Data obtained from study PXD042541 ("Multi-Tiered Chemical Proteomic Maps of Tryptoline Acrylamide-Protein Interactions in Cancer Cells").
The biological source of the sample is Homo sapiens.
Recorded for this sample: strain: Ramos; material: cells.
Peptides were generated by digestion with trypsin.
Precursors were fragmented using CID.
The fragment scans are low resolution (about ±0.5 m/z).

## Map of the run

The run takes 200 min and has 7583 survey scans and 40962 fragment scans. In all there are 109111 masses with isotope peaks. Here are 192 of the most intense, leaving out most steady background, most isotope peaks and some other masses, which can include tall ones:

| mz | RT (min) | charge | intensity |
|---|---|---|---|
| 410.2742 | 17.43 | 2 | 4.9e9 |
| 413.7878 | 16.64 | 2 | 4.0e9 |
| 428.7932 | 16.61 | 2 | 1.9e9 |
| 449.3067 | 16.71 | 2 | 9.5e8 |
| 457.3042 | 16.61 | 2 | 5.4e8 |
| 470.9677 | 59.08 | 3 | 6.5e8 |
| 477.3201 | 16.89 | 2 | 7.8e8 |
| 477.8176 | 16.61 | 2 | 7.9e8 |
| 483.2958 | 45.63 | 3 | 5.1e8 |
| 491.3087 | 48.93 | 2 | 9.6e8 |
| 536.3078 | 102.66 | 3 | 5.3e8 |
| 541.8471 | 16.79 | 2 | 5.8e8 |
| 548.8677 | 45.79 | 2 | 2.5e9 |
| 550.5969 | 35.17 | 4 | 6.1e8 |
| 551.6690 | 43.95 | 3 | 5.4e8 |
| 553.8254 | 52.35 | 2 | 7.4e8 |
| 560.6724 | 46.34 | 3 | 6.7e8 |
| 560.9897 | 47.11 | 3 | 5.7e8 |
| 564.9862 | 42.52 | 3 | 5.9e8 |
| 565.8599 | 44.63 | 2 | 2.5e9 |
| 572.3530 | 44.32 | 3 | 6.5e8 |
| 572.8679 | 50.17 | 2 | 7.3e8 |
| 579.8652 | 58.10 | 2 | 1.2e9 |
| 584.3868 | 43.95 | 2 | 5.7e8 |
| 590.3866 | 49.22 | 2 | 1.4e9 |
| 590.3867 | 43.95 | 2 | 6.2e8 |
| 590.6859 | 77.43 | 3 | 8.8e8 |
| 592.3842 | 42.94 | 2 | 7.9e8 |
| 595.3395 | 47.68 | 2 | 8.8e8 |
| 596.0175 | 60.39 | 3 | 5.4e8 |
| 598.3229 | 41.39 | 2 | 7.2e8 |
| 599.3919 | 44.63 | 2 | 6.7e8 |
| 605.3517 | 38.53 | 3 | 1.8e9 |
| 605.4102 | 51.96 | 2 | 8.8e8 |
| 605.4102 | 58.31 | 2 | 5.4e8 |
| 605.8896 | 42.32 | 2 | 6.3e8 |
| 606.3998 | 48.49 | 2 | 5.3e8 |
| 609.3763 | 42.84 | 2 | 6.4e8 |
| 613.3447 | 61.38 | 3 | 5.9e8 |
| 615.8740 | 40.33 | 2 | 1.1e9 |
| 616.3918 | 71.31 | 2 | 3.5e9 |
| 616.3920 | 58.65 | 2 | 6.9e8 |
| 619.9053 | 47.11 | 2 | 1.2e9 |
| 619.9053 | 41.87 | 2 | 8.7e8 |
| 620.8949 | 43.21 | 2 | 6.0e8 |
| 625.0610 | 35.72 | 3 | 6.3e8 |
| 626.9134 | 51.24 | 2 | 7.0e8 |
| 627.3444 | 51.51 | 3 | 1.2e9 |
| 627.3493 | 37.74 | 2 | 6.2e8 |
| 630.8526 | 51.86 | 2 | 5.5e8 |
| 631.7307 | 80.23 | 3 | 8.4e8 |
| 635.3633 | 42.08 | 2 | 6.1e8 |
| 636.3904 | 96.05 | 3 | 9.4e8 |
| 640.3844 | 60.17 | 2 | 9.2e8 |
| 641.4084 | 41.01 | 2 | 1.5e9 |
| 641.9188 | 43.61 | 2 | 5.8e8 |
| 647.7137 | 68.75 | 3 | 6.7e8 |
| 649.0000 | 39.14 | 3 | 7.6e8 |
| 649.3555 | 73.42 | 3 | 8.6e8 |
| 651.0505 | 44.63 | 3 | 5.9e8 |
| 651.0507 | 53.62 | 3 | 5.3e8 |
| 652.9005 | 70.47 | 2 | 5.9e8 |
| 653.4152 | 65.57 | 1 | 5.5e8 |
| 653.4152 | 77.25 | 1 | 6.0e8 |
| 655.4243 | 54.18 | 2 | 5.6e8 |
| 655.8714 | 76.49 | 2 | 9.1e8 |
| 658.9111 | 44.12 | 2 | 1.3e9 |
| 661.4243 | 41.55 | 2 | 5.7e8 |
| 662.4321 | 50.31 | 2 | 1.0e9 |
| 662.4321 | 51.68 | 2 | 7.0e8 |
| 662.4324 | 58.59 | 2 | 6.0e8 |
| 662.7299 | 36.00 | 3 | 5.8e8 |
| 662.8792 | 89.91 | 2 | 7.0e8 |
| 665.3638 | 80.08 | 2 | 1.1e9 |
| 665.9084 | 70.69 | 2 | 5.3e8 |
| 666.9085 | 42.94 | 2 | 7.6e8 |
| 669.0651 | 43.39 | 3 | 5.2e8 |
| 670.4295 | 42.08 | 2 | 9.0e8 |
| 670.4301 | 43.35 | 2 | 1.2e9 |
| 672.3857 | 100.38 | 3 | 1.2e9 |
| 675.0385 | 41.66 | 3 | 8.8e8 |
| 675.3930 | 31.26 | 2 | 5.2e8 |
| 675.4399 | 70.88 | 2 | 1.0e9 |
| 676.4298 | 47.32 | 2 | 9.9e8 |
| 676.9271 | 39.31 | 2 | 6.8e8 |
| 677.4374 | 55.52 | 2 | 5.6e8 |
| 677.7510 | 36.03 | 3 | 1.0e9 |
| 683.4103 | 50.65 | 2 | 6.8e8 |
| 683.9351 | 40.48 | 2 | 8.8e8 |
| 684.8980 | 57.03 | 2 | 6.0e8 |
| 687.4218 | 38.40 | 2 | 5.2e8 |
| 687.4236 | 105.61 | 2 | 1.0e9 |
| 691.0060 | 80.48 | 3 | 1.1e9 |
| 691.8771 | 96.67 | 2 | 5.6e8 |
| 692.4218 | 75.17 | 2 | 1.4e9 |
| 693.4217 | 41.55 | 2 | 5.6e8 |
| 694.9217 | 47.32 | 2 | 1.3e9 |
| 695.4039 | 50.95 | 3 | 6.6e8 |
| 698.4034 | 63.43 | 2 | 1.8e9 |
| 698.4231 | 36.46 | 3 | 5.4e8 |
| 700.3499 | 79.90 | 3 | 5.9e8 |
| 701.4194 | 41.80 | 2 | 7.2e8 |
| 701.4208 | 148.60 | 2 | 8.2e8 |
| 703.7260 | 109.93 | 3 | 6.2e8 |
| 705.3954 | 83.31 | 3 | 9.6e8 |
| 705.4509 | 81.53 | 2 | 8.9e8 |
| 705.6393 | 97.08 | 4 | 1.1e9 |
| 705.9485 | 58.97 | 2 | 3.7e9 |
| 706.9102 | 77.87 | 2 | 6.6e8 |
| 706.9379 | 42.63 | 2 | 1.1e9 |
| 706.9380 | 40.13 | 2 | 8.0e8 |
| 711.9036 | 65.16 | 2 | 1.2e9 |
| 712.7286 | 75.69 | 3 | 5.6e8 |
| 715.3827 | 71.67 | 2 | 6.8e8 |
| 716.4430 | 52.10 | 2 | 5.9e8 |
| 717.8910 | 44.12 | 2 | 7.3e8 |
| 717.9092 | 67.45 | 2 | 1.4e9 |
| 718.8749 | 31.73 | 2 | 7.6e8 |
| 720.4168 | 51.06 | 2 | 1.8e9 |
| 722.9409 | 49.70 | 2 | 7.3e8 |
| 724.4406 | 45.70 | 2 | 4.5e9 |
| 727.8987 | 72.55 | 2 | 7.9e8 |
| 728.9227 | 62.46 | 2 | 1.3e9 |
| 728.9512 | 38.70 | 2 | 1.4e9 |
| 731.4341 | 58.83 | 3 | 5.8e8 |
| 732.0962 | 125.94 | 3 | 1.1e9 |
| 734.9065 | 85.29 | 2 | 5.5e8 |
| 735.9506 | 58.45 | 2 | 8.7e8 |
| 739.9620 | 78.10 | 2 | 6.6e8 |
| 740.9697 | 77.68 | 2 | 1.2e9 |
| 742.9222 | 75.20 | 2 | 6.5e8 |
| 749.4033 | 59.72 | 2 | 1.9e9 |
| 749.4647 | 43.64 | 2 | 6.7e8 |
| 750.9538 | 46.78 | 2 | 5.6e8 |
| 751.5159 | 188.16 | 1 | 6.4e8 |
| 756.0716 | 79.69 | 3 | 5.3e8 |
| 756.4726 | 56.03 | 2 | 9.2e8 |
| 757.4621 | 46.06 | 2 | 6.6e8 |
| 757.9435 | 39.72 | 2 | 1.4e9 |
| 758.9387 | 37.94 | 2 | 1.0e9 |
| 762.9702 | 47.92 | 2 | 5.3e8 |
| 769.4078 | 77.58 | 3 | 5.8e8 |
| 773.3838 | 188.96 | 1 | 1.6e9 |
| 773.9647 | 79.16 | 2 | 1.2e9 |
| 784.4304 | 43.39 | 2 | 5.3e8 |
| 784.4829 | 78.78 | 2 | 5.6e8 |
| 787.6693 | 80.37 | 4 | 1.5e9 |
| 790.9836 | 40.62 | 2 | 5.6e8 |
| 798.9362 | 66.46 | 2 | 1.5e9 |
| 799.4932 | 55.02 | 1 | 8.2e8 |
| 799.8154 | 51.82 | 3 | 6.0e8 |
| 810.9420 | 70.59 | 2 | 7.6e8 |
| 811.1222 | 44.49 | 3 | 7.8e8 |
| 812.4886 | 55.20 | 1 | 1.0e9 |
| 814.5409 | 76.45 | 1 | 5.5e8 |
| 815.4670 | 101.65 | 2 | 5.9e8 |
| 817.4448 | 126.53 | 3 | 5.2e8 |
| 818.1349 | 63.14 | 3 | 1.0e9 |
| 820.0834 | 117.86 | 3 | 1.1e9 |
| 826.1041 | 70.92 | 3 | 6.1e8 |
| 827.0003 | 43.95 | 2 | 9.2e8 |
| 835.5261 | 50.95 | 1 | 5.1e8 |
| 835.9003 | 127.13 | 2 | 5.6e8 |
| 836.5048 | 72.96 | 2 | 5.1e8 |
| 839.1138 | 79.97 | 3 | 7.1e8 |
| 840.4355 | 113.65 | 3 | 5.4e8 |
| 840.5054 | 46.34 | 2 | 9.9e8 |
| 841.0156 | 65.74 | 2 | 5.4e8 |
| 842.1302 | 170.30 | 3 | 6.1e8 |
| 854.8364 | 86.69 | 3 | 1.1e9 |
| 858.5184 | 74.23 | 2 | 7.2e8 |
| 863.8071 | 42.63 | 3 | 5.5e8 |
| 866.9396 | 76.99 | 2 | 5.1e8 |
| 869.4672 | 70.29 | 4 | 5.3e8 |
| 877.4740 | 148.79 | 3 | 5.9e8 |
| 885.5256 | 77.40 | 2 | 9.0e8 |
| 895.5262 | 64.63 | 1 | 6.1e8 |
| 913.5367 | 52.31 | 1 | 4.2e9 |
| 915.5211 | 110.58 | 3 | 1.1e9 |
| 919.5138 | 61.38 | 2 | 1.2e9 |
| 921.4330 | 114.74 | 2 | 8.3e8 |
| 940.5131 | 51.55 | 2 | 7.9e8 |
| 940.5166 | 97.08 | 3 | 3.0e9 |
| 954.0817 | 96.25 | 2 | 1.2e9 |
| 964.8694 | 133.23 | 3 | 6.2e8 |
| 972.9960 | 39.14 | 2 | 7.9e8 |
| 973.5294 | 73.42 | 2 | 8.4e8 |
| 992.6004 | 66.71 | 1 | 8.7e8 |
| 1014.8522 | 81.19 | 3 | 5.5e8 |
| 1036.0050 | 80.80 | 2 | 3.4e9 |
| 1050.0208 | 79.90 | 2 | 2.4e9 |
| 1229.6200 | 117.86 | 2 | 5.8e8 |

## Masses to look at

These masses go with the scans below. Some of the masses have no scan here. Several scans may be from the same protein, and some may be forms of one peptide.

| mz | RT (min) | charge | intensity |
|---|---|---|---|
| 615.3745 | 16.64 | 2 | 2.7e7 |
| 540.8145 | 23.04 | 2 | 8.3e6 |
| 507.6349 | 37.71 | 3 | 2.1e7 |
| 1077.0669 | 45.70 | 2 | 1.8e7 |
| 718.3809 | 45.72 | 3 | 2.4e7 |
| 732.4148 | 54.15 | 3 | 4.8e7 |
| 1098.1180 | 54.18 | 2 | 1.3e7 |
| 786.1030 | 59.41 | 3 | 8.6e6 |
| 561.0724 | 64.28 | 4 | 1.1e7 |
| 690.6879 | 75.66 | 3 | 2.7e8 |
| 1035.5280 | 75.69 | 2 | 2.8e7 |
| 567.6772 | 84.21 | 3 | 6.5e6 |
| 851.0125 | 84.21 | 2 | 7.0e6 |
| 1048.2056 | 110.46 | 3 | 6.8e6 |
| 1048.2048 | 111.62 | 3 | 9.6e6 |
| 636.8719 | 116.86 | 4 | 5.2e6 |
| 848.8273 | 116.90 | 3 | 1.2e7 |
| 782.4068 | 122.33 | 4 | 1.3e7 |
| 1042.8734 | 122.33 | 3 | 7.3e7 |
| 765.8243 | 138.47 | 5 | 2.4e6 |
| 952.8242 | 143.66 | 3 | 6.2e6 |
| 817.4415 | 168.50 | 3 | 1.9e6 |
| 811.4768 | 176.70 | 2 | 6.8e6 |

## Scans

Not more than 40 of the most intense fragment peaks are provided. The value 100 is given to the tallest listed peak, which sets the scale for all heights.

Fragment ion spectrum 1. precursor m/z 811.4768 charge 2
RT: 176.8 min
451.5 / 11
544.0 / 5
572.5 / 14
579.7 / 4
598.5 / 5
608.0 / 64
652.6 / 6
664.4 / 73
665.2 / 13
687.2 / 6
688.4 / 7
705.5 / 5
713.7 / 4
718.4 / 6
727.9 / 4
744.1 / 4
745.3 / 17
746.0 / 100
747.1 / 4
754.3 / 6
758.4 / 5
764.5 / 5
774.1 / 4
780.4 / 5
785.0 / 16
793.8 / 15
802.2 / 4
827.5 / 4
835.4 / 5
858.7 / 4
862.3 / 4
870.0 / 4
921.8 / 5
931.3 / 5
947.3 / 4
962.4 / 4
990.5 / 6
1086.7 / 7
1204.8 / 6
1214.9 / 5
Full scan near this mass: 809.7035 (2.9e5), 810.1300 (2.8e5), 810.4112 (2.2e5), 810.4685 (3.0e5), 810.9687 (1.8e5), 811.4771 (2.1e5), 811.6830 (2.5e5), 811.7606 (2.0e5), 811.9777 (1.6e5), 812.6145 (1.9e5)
Top candidate: [TMTpro]-LPETIDLGALYL (90%)
Source protein: Pleckstrin (PLEK, P08567)
Fragment annotation: 745.3 -> b4, 764.5 -> y7, 858.7 -> b5, 1086.7 -> b7, 1204.8 -> y11, 1214.9 -> b9

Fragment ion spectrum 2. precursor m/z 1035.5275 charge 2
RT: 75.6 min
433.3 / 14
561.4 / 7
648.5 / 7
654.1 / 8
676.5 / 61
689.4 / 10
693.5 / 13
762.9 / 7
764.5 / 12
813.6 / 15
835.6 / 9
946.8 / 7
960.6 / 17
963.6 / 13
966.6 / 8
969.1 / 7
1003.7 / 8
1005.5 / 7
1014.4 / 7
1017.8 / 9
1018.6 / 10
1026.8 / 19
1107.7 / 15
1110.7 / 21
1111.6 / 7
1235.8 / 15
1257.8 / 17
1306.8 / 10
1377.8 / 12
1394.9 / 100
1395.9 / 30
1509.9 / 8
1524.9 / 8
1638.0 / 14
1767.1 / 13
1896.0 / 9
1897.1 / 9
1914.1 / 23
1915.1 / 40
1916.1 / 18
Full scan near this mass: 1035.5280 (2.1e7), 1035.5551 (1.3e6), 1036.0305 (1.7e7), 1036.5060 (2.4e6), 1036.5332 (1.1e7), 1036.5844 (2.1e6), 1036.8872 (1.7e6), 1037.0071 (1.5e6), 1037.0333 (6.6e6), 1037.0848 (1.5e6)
Top candidate: [TMTpro]-QQDHFFQAAFLEER (99%)
Source protein: Pleckstrin (PLEK, P08567)
Fragment annotation: 433.3 -> y3, 561.4 -> b2, 648.5 -> a3, 654.1 -> b8++, 676.5 -> b3, 693.5 -> y5, 762.9 -> b10++, 764.5 -> y6, 813.6 -> b4, 835.6 -> y7, 946.8 -> y8-NH3, 960.6 -> b5, 963.6 -> y8, 1026.8 -> p-H2O++, 1107.7 -> b6, 1110.7 -> y9, 1111.6 -> y9 isotope, 1235.8 -> b7, 1257.8 -> y10, 1306.8 -> b8, 1377.8 -> b9, 1394.9 -> y11, 1395.9 -> y11 isotope, 1509.9 -> y12, 1524.9 -> b10, 1638.0 -> b11 or y13, 1767.1 -> b12, 1896.0 -> b13, 1897.1 -> b13 isotope

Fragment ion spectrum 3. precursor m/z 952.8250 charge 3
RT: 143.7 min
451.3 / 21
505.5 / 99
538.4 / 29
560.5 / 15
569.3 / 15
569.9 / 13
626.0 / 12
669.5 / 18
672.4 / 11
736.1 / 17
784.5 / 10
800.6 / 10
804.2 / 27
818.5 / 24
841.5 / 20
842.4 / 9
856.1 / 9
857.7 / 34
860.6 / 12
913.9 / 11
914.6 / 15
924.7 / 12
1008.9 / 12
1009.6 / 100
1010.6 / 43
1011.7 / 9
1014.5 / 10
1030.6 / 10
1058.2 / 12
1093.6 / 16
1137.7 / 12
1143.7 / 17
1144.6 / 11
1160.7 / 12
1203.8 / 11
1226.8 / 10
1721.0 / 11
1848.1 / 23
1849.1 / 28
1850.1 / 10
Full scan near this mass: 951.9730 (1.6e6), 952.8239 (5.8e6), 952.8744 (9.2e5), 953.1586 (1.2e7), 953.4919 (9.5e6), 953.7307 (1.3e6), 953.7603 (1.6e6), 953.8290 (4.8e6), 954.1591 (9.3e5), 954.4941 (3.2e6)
Top candidate: QEGLMIASSLLNEGYLQPAGDMSK[TMTpro] (99%)
Source protein: Pleckstrin (PLEK, P08567)
Fragment annotation: 451.3 -> y1, 505.5 -> y7++, 538.4 -> y2, 626.0 -> y9++, 669.5 -> y3, 672.4 -> b6, 736.1 -> y11++, 784.5 -> y4, 800.6 -> y12++, 804.2 -> b15++, 841.5 -> y5, 842.4 -> y5 isotope, 857.7 -> y13++, 860.6 -> b16++, 913.9 -> y14++, 924.7 -> b17++, 1008.9 -> b19++, 1009.6 -> y7, 1010.6 -> y7 isotope, 1014.5 -> y16++, 1030.6 -> b10, 1093.6 -> y18++, 1137.7 -> y8, 1143.7 -> b11, 1144.6 -> b11 isotope, 1203.8 -> b23++, 1848.1 -> b17, 1849.1 -> b17 isotope

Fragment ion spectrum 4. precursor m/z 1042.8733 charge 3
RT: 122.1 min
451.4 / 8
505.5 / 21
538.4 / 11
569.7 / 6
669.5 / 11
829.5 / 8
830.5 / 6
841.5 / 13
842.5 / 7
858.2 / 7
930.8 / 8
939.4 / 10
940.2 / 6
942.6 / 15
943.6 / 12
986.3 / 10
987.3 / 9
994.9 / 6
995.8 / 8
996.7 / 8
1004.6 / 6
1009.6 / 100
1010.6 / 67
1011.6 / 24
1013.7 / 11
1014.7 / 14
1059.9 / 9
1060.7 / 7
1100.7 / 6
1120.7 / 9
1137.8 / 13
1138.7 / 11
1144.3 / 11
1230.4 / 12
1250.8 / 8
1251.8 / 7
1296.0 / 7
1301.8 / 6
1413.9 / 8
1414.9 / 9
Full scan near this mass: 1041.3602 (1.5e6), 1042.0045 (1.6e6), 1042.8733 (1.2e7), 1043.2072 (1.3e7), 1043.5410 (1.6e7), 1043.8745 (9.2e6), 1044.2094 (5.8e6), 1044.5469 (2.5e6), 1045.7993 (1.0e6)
Relative to scan 3, this peptide measures about 270.14 Da heavier. The peaks in common include scan 3's y1, y2, y3, y5, y7, y7++ and y8. Moved by the same mass, divided by the ion's charge: that scan's b6 to 942.6 (b8 here), b15++ to 939.4 (b17++ here), b16++ to 995.8 (b18++ here), b17++ to 1059.9 (b19++ here).
Top candidate: NRQEGLMIASSLLNEGYLQPAGDMSK[TMTpro] (90%)
Source protein: Pleckstrin (PLEK, P08567)
Fragment annotation: 451.4 -> y1, 505.5 -> y7++, 538.4 -> y2, 569.7 -> y8++, 669.5 -> y3, 829.5 -> b7, 841.5 -> y5, 842.5 -> y5 isotope, 939.4 -> b17++, 942.6 -> b8, 995.8 -> b18++, 1009.6 -> y7, 1010.6 -> y7 isotope, 1013.7 -> b9, 1059.9 -> b19++, 1100.7 -> b10, 1120.7 -> y8-NH3, 1137.8 -> y8, 1138.7 -> y8 isotope, 1250.8 -> y9, 1251.8 -> y9 isotope, 1413.9 -> y10 or b13

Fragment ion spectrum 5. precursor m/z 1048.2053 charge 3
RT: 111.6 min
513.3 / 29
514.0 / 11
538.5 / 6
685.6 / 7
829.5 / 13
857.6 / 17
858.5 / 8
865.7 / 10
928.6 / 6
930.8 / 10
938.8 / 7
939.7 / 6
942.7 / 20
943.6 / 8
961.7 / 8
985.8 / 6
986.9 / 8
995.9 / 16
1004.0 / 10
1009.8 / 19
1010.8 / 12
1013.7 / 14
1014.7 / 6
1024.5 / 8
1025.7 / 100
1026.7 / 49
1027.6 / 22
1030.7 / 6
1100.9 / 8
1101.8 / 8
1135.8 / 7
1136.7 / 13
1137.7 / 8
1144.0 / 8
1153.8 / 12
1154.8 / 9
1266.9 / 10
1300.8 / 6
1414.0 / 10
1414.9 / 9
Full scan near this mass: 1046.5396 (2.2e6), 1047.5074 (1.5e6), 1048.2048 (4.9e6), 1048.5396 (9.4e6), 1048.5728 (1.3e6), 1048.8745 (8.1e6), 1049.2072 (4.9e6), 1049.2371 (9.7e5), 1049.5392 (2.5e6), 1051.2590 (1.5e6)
Relative to scan 4, the neutral mass is about 16.00 Da heavier. Shared peaks include that scan's b7, b8, b9, b10, b18++ and y2. Shifted by that mass, divided by the ion's charge: that scan's y3 to 685.6, y5 to 857.6, y7 to 1025.7, y7++ to 513.3, y8 to 1153.8.
Top candidate: NRQEGLMIASSLLNEGYLQPAGDM[Oxidation]SK[TMTpro] (99%)
Source protein: Pleckstrin (PLEK, P08567)
Fragment annotation: 513.3 -> y7++, 538.5 -> y2, 685.6 -> y3, 829.5 -> b7, 857.6 -> y5, 858.5 -> y5 isotope, 865.7 -> y13++, 928.6 -> y6, 942.7 -> b8, 943.6 -> b8 isotope, 995.9 -> b18++, 1013.7 -> b9, 1014.7 -> b9 isotope, 1025.7 -> y7, 1026.7 -> y7 isotope, 1100.9 -> b10, 1135.8 -> y8-H2O, 1136.7 -> y8-NH3, 1137.7 -> y8-NH3 isotope, 1144.0 -> b21++, 1153.8 -> y8, 1154.8 -> y8 isotope, 1266.9 -> y9, 1300.8 -> b12, 1414.0 -> b13, 1414.9 -> b13 isotope

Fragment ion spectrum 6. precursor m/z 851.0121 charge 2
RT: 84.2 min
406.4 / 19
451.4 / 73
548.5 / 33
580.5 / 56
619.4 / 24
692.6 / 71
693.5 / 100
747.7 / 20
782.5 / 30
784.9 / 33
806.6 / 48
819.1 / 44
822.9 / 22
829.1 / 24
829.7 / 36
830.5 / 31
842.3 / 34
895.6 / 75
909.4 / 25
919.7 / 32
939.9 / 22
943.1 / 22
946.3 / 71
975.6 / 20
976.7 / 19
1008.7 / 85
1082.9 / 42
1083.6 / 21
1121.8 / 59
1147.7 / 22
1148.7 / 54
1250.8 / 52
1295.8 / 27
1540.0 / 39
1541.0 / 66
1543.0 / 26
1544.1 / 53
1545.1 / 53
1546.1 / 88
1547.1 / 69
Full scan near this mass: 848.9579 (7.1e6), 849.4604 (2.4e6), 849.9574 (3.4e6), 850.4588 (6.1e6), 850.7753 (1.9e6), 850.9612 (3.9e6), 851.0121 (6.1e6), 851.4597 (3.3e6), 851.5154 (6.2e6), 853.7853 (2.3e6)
Top candidate: [TMTpro]-GQEYLILEK[TMTpro] (98%)
Source protein: Tyrosine-protein kinase Tec (TEC, P42680)
Fragment annotation: 451.4 -> y1, 580.5 -> y2, 619.4 -> b3, 693.5 -> y3, 782.5 -> b4, 806.6 -> y4, 842.3 -> p-H2O++, 895.6 -> b5, 919.7 -> y5, 1008.7 -> b6, 1082.9 -> y6, 1121.8 -> b7, 1250.8 -> b8

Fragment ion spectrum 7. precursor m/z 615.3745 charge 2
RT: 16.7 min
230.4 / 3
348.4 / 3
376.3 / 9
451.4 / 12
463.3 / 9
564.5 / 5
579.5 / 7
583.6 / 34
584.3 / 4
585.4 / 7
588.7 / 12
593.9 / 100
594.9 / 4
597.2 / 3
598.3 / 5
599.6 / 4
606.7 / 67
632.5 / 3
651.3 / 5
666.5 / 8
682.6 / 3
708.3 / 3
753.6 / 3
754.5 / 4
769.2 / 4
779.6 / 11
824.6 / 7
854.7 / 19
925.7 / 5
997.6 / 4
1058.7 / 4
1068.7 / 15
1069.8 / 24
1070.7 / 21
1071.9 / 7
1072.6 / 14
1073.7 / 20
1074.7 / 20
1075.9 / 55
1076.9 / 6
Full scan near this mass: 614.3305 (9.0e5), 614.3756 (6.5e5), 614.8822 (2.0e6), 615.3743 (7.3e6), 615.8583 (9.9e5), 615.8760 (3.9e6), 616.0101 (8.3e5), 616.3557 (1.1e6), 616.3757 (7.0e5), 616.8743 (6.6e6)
Top candidate: [TMTpro]-ASTSGAK[TMTpro] (99%)
Source protein: Kinesin-like protein KIF18A (KIF18A, Q8NI77)
Fragment annotation: 348.4 -> a1, 376.3 -> b1, 451.4 -> y1, 463.3 -> b2, 564.5 -> b3, 579.5 -> y3, 606.7 -> p-H2O++, 651.3 -> b4, 666.5 -> y4, 708.3 -> b5, 779.6 -> b6, 854.7 -> y6

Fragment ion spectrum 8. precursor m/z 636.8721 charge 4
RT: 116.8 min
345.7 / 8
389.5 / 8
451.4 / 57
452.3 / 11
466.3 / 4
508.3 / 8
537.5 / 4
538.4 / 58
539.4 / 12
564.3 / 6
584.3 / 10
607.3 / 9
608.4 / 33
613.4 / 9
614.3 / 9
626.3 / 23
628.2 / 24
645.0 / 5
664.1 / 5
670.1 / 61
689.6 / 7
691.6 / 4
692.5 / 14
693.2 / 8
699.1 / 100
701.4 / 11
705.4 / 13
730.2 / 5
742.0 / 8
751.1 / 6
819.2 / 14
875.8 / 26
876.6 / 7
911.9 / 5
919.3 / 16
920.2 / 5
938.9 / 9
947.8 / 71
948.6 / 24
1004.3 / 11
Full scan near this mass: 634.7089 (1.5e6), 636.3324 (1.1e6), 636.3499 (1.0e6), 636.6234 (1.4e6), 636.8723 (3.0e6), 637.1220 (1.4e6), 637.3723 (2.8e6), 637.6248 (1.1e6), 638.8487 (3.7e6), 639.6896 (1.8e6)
Top candidate: [TMTpro]-ATIDPELNEIHVLSGLSK[TMTpro] (99%)
Source protein: Muskelin (MKLN1, Q9UL63)
Fragment annotation: 451.4 -> y1, 452.3 -> y1 isotope, 538.4 -> y2, 539.4 -> y2 isotope, 705.4 -> b4, 742.0 -> y11-H2O++, 751.1 -> y11++, 819.2 -> b12++, 875.8 -> b13++, 919.3 -> b14++, 947.8 -> b15++, 1004.3 -> b16++

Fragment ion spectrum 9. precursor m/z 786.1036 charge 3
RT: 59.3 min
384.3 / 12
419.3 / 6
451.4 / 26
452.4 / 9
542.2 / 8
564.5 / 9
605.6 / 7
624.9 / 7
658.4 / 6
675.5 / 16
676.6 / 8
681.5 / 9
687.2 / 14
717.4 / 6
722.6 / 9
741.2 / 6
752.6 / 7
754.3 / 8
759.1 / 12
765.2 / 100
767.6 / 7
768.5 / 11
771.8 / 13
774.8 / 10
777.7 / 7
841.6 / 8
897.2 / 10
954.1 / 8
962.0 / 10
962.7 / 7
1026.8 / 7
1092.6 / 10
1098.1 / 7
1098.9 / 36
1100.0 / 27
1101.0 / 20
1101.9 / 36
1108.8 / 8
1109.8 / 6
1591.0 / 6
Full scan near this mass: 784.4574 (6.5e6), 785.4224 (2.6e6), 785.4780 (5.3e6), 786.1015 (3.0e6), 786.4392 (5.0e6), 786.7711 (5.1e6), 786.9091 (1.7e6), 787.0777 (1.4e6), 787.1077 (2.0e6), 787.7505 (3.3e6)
Top candidate: [TMTpro]-ELQPIVYTPEDC[Carbamidomethyl]RK[TMTpro] (99%)
Source protein: Kinesin-like protein KIF18A (KIF18A, Q8NI77)
Fragment annotation: 384.3 -> y3++, 451.4 -> y1, 452.4 -> y1 isotope, 605.6 -> y7++, 624.9 -> b8++, 658.4 -> b3-NH3, 675.5 -> b3, 676.6 -> b3 isotope, 687.2 -> y8++, 767.6 -> y3, 841.6 -> y11++, 962.0 -> y13++, 1108.8 -> y6, 1109.8 -> y6 isotope

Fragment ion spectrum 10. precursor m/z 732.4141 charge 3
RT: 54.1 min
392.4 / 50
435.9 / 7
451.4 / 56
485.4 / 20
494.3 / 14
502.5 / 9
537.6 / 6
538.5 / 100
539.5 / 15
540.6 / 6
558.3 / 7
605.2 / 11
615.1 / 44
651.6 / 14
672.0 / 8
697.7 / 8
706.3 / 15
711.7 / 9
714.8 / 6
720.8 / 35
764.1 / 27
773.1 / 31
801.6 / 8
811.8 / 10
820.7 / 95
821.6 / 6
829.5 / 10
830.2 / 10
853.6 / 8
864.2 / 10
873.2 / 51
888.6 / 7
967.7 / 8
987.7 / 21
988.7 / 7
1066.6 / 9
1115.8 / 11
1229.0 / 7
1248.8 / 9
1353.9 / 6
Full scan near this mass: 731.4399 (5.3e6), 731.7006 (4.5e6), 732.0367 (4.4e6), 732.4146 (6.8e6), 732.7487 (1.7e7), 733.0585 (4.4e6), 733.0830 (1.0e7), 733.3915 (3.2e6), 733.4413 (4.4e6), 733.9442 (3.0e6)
Top candidate: [TMTpro]-SPPSQSVQLNDSLSK[TMTpro] (99%)
Source protein: Kinesin-like protein KIF18A (KIF18A, Q8NI77)
Fragment annotation: 392.4 -> b1, 451.4 -> y1, 485.4 -> b7-H2O++, 494.3 -> b7++, 538.5 -> y2, 539.5 -> y2 isotope, 558.3 -> b8++, 605.2 -> y8++, 615.1 -> b9++, 651.6 -> y3, 672.0 -> b10++, 720.8 -> b11-H2O++, 764.1 -> b12-H2O++, 773.1 -> b12++, 801.6 -> b5, 820.7 -> b13-H2O++, 829.5 -> b13++, 853.6 -> y5, 864.2 -> b14-H2O++, 873.2 -> b14++, 888.6 -> b6, 967.7 -> y6, 987.7 -> b7, 988.7 -> b7 isotope, 1115.8 -> b8, 1229.0 -> b9

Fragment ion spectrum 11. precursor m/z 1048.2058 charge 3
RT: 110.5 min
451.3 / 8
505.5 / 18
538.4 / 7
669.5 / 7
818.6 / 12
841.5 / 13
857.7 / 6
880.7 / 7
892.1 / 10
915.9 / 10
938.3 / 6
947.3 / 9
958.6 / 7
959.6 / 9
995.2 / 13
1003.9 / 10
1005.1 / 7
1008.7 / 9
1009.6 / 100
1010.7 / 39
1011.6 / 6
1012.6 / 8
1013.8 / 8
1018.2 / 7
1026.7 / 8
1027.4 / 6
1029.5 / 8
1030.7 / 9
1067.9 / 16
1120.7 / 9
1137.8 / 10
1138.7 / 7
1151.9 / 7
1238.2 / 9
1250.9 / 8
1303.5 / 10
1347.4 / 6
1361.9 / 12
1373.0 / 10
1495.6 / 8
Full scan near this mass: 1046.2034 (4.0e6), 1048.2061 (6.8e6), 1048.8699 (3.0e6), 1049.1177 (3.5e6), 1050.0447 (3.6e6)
Compared with scan 4, this peptide measures about 16.00 Da heavier. The peaks in common include scan 4's y1, y2, y3, y5, y7, y7++, y8 and y9. Shifted by that mass, divided by the ion's charge: scan 4's b8 to 958.6, b9 to 1029.5, b17++ to 947.3, b18++ to 1003.9, b19++ to 1067.9.
Top candidate: NRQEGLM[Oxidation]IASSLLNEGYLQPAGDMSK[TMTpro] (90%)
Source protein: Pleckstrin (PLEK, P08567)
Fragment annotation: 451.3 -> y1, 505.5 -> y7++, 538.4 -> y2, 669.5 -> y3, 841.5 -> y5, 857.7 -> y13++, 947.3 -> b17++, 958.6 -> b8, 1003.9 -> b18++, 1005.1 -> y16-H2O++, 1009.6 -> y7, 1010.7 -> y7 isotope, 1012.6 -> b9-NH3, 1029.5 -> b9, 1067.9 -> b19++, 1120.7 -> y8-NH3, 1137.8 -> y8, 1138.7 -> y8 isotope, 1151.9 -> b21++, 1250.9 -> y9, 1303.5 -> b24++, 1373.0 -> y23++

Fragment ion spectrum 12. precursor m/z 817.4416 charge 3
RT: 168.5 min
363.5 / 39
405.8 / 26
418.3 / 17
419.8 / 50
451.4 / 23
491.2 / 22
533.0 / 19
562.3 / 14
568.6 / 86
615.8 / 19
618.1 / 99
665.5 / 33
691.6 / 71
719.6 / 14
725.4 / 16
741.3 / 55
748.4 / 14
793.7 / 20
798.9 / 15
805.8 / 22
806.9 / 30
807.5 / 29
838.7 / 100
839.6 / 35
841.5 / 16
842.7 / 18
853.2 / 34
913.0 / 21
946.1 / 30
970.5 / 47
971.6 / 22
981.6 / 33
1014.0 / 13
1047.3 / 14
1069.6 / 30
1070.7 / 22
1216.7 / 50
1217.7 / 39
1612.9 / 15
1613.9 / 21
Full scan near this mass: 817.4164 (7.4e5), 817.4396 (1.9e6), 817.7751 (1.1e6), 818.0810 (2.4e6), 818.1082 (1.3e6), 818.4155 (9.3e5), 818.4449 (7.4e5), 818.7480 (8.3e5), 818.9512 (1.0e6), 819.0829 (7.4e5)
Top candidate: no peptide assigned

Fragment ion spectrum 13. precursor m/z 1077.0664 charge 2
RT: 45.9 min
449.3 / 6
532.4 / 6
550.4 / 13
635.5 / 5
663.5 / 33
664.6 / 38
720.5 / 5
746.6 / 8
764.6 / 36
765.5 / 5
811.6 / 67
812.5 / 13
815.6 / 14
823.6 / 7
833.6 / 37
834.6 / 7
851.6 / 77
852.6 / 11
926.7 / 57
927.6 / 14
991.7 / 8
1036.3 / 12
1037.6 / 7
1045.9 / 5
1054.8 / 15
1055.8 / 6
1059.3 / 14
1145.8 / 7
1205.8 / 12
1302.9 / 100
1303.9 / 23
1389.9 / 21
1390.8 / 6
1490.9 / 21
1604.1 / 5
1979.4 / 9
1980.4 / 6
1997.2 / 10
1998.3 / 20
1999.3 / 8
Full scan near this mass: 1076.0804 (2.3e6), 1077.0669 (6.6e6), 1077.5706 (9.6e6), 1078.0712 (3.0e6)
Top candidate: [TMTpro]-GSTLTSPC[Trioxidation]QDFGK[TMTpro]R (90%)
Source protein: Pleckstrin (PLEK, P08567)
Fragment annotation: 449.3 -> b2, 532.4 -> b3-H2O, 550.4 -> b3, 635.5 -> a4, 663.5 -> b4, 664.6 -> y3, 746.6 -> b5-H2O, 764.6 -> b5, 765.5 -> b5 isotope, 811.6 -> y4, 812.5 -> y4 isotope, 823.6 -> a6, 833.6 -> b6-H2O, 851.6 -> b6, 852.6 -> b6 isotope, 926.7 -> y5, 927.6 -> y5 isotope, 1037.6 -> y6-NH3, 1054.8 -> y6, 1055.8 -> y6 isotope, 1205.8 -> y7, 1302.9 -> y8, 1303.9 -> y8 isotope, 1389.9 -> y9, 1390.8 -> y9 isotope, 1490.9 -> y10, 1604.1 -> y11

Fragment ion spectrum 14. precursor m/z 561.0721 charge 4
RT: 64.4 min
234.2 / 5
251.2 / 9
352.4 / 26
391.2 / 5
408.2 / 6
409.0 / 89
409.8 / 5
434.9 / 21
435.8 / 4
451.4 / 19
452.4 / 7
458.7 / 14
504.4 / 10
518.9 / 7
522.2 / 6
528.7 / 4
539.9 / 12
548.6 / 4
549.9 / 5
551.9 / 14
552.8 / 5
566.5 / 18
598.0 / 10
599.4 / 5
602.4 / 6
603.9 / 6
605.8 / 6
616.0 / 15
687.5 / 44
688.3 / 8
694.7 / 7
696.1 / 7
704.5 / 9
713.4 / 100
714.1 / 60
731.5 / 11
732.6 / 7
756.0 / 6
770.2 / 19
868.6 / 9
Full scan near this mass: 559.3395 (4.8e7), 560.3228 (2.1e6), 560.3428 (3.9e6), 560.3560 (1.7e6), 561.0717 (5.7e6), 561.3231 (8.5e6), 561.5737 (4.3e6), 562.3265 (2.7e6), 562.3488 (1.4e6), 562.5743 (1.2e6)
Top candidate: [TMTpro]-IALEHPMLTDIHDK[TMTpro] (99%)
Source protein: Muskelin (MKLN1, Q9UL63)
Fragment annotation: 352.4 -> y3++, 409.0 -> y4++, 434.9 -> b5++, 451.4 -> y1, 452.4 -> y1 isotope, 458.7 -> y9+++, 504.4 -> y10+++, 539.9 -> b7-H2O++, 566.5 -> y2, 598.0 -> b13+++, 602.4 -> b3, 687.5 -> y9++, 704.5 -> b10-H2O++, 713.4 -> b10++, 731.5 -> b4, 756.0 -> y10++, 770.2 -> b11++, 868.6 -> b5

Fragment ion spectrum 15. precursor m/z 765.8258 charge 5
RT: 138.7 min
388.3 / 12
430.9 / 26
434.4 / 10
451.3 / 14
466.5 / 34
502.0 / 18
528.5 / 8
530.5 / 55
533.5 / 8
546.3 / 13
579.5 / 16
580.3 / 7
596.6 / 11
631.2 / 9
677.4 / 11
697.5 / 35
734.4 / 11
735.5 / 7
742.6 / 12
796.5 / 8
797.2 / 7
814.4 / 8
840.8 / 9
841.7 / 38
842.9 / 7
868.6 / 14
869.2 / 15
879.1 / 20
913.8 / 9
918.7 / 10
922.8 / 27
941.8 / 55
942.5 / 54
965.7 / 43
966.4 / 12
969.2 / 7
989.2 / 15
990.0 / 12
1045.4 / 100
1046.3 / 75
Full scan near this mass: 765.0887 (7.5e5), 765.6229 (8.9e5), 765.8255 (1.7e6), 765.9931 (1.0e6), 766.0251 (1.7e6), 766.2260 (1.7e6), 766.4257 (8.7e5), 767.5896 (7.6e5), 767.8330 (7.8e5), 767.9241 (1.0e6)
Top candidate: [TMTpro]-EVLDVAAGMIK[TMTpro]PGVTTEEIDHAVHLAC[Carbamidomethyl]IAR selected as M+1 (75%); or another sequence or form (25%)
Source protein: Methionine aminopeptidase 1 (METAP1, P53582), if the peptide is right
Fragment annotation: 430.9 -> b5++, 434.4 -> b1, 466.5 -> b6++, 530.5 -> b8++, 533.5 -> b2, 879.1 -> y21+++, 918.7 -> y16++, 922.8 -> y22+++, 941.8 -> y23+++, 989.2 -> y25+++, 1045.4 -> y19++ or b15++

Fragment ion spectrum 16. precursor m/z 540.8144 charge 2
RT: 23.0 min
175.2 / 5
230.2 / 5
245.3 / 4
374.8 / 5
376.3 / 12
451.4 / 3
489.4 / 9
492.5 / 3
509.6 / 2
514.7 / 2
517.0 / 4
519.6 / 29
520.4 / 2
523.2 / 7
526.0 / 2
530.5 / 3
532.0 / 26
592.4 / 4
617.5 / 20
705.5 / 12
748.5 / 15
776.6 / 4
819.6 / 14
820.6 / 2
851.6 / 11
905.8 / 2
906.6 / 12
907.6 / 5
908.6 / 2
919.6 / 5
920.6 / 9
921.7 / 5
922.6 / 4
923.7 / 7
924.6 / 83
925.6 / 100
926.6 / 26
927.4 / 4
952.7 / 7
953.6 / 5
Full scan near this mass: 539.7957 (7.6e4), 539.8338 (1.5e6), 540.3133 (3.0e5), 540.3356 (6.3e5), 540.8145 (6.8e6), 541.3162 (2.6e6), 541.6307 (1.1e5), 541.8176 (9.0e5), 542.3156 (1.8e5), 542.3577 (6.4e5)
Top candidate: [TMTpro]-AIQMASR (99%)
Source protein: Pleckstrin (PLEK, P08567)
Fragment annotation: 175.2 -> y1, 245.3 -> y2-NH3, 376.3 -> b1, 489.4 -> b2, 532.0 -> p-H2O++, 592.4 -> y5, 617.5 -> b3, 705.5 -> y6, 748.5 -> b4, 819.6 -> b5, 820.6 -> b5 isotope, 906.6 -> b6, 907.6 -> b6 isotope

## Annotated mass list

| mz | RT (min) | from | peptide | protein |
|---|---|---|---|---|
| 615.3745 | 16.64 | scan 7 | [TMTpro]-ASTSGAK[TMTpro] | KIF18A |
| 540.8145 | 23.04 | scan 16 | [TMTpro]-AIQMASR | PLEK |
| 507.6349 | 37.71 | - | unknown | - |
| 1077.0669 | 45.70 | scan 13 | [TMTpro]-GSTLTSPC[Trioxidation]QDFGK[TMTpro]R | PLEK |
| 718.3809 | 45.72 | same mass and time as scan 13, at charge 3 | [TMTpro]-GSTLTSPC[Trioxidation]QDFGK[TMTpro]R | PLEK |
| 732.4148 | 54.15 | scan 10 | [TMTpro]-SPPSQSVQLNDSLSK[TMTpro] | KIF18A |
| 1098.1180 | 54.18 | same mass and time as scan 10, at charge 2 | [TMTpro]-SPPSQSVQLNDSLSK[TMTpro] | KIF18A |
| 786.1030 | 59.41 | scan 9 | [TMTpro]-ELQPIVYTPEDC[Carbamidomethyl]RK[TMTpro] | KIF18A |
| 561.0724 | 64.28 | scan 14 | [TMTpro]-IALEHPMLTDIHDK[TMTpro] | MKLN1 |
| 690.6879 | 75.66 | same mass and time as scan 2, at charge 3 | [TMTpro]-QQDHFFQAAFLEER | PLEK |
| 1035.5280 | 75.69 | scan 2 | [TMTpro]-QQDHFFQAAFLEER | PLEK |
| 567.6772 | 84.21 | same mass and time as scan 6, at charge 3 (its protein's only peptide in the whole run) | [TMTpro]-GQEYLILEK[TMTpro] | TEC (rests on one peptide) |
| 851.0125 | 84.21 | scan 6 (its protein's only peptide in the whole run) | [TMTpro]-GQEYLILEK[TMTpro] | TEC (rests on one peptide) |
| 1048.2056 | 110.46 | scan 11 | NRQEGLM[Oxidation]IASSLLNEGYLQPAGDMSK[TMTpro] | PLEK |
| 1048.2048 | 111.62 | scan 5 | NRQEGLMIASSLLNEGYLQPAGDM[Oxidation]SK[TMTpro] | PLEK |
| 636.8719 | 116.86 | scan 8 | [TMTpro]-ATIDPELNEIHVLSGLSK[TMTpro] | MKLN1 |
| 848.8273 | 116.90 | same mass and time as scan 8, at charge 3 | [TMTpro]-ATIDPELNEIHVLSGLSK[TMTpro] | MKLN1 |
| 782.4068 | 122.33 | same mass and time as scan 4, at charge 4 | NRQEGLMIASSLLNEGYLQPAGDMSK[TMTpro] | PLEK |
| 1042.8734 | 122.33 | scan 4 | NRQEGLMIASSLLNEGYLQPAGDMSK[TMTpro] | PLEK |
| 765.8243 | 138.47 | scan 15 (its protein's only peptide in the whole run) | [TMTpro]-EVLDVAAGMIK[TMTpro]PGVTTEEIDHAVHLAC[Carbamidomethyl]IAR selected as M+1 (uncertain) | METAP1, if the peptide is right (rests on one peptide) |
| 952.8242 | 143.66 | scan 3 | QEGLMIASSLLNEGYLQPAGDMSK[TMTpro] | PLEK |
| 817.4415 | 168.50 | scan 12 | unknown | - |
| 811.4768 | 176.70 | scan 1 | [TMTpro]-LPETIDLGALYL | PLEK |

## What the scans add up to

- Scans 1, 2, 3, 4, 5, 11, 13 and 16: 6 peptides of Pleckstrin (PLEK, P08567). These scans cover residues 52-65, 76-89, 120-131, 173-198 and 341-347 of its 350 residues.
- Scans 7, 9 and 10: 3 peptides of Kinesin-like protein KIF18A (KIF18A, Q8NI77). These scans cover residues 265-271 and 684-712 of its 898 residues.
- Scans 8 and 14: 2 peptides of Muskelin (MKLN1, Q9UL63). These scans cover residues 202-215 and 518-535 of its 735 residues.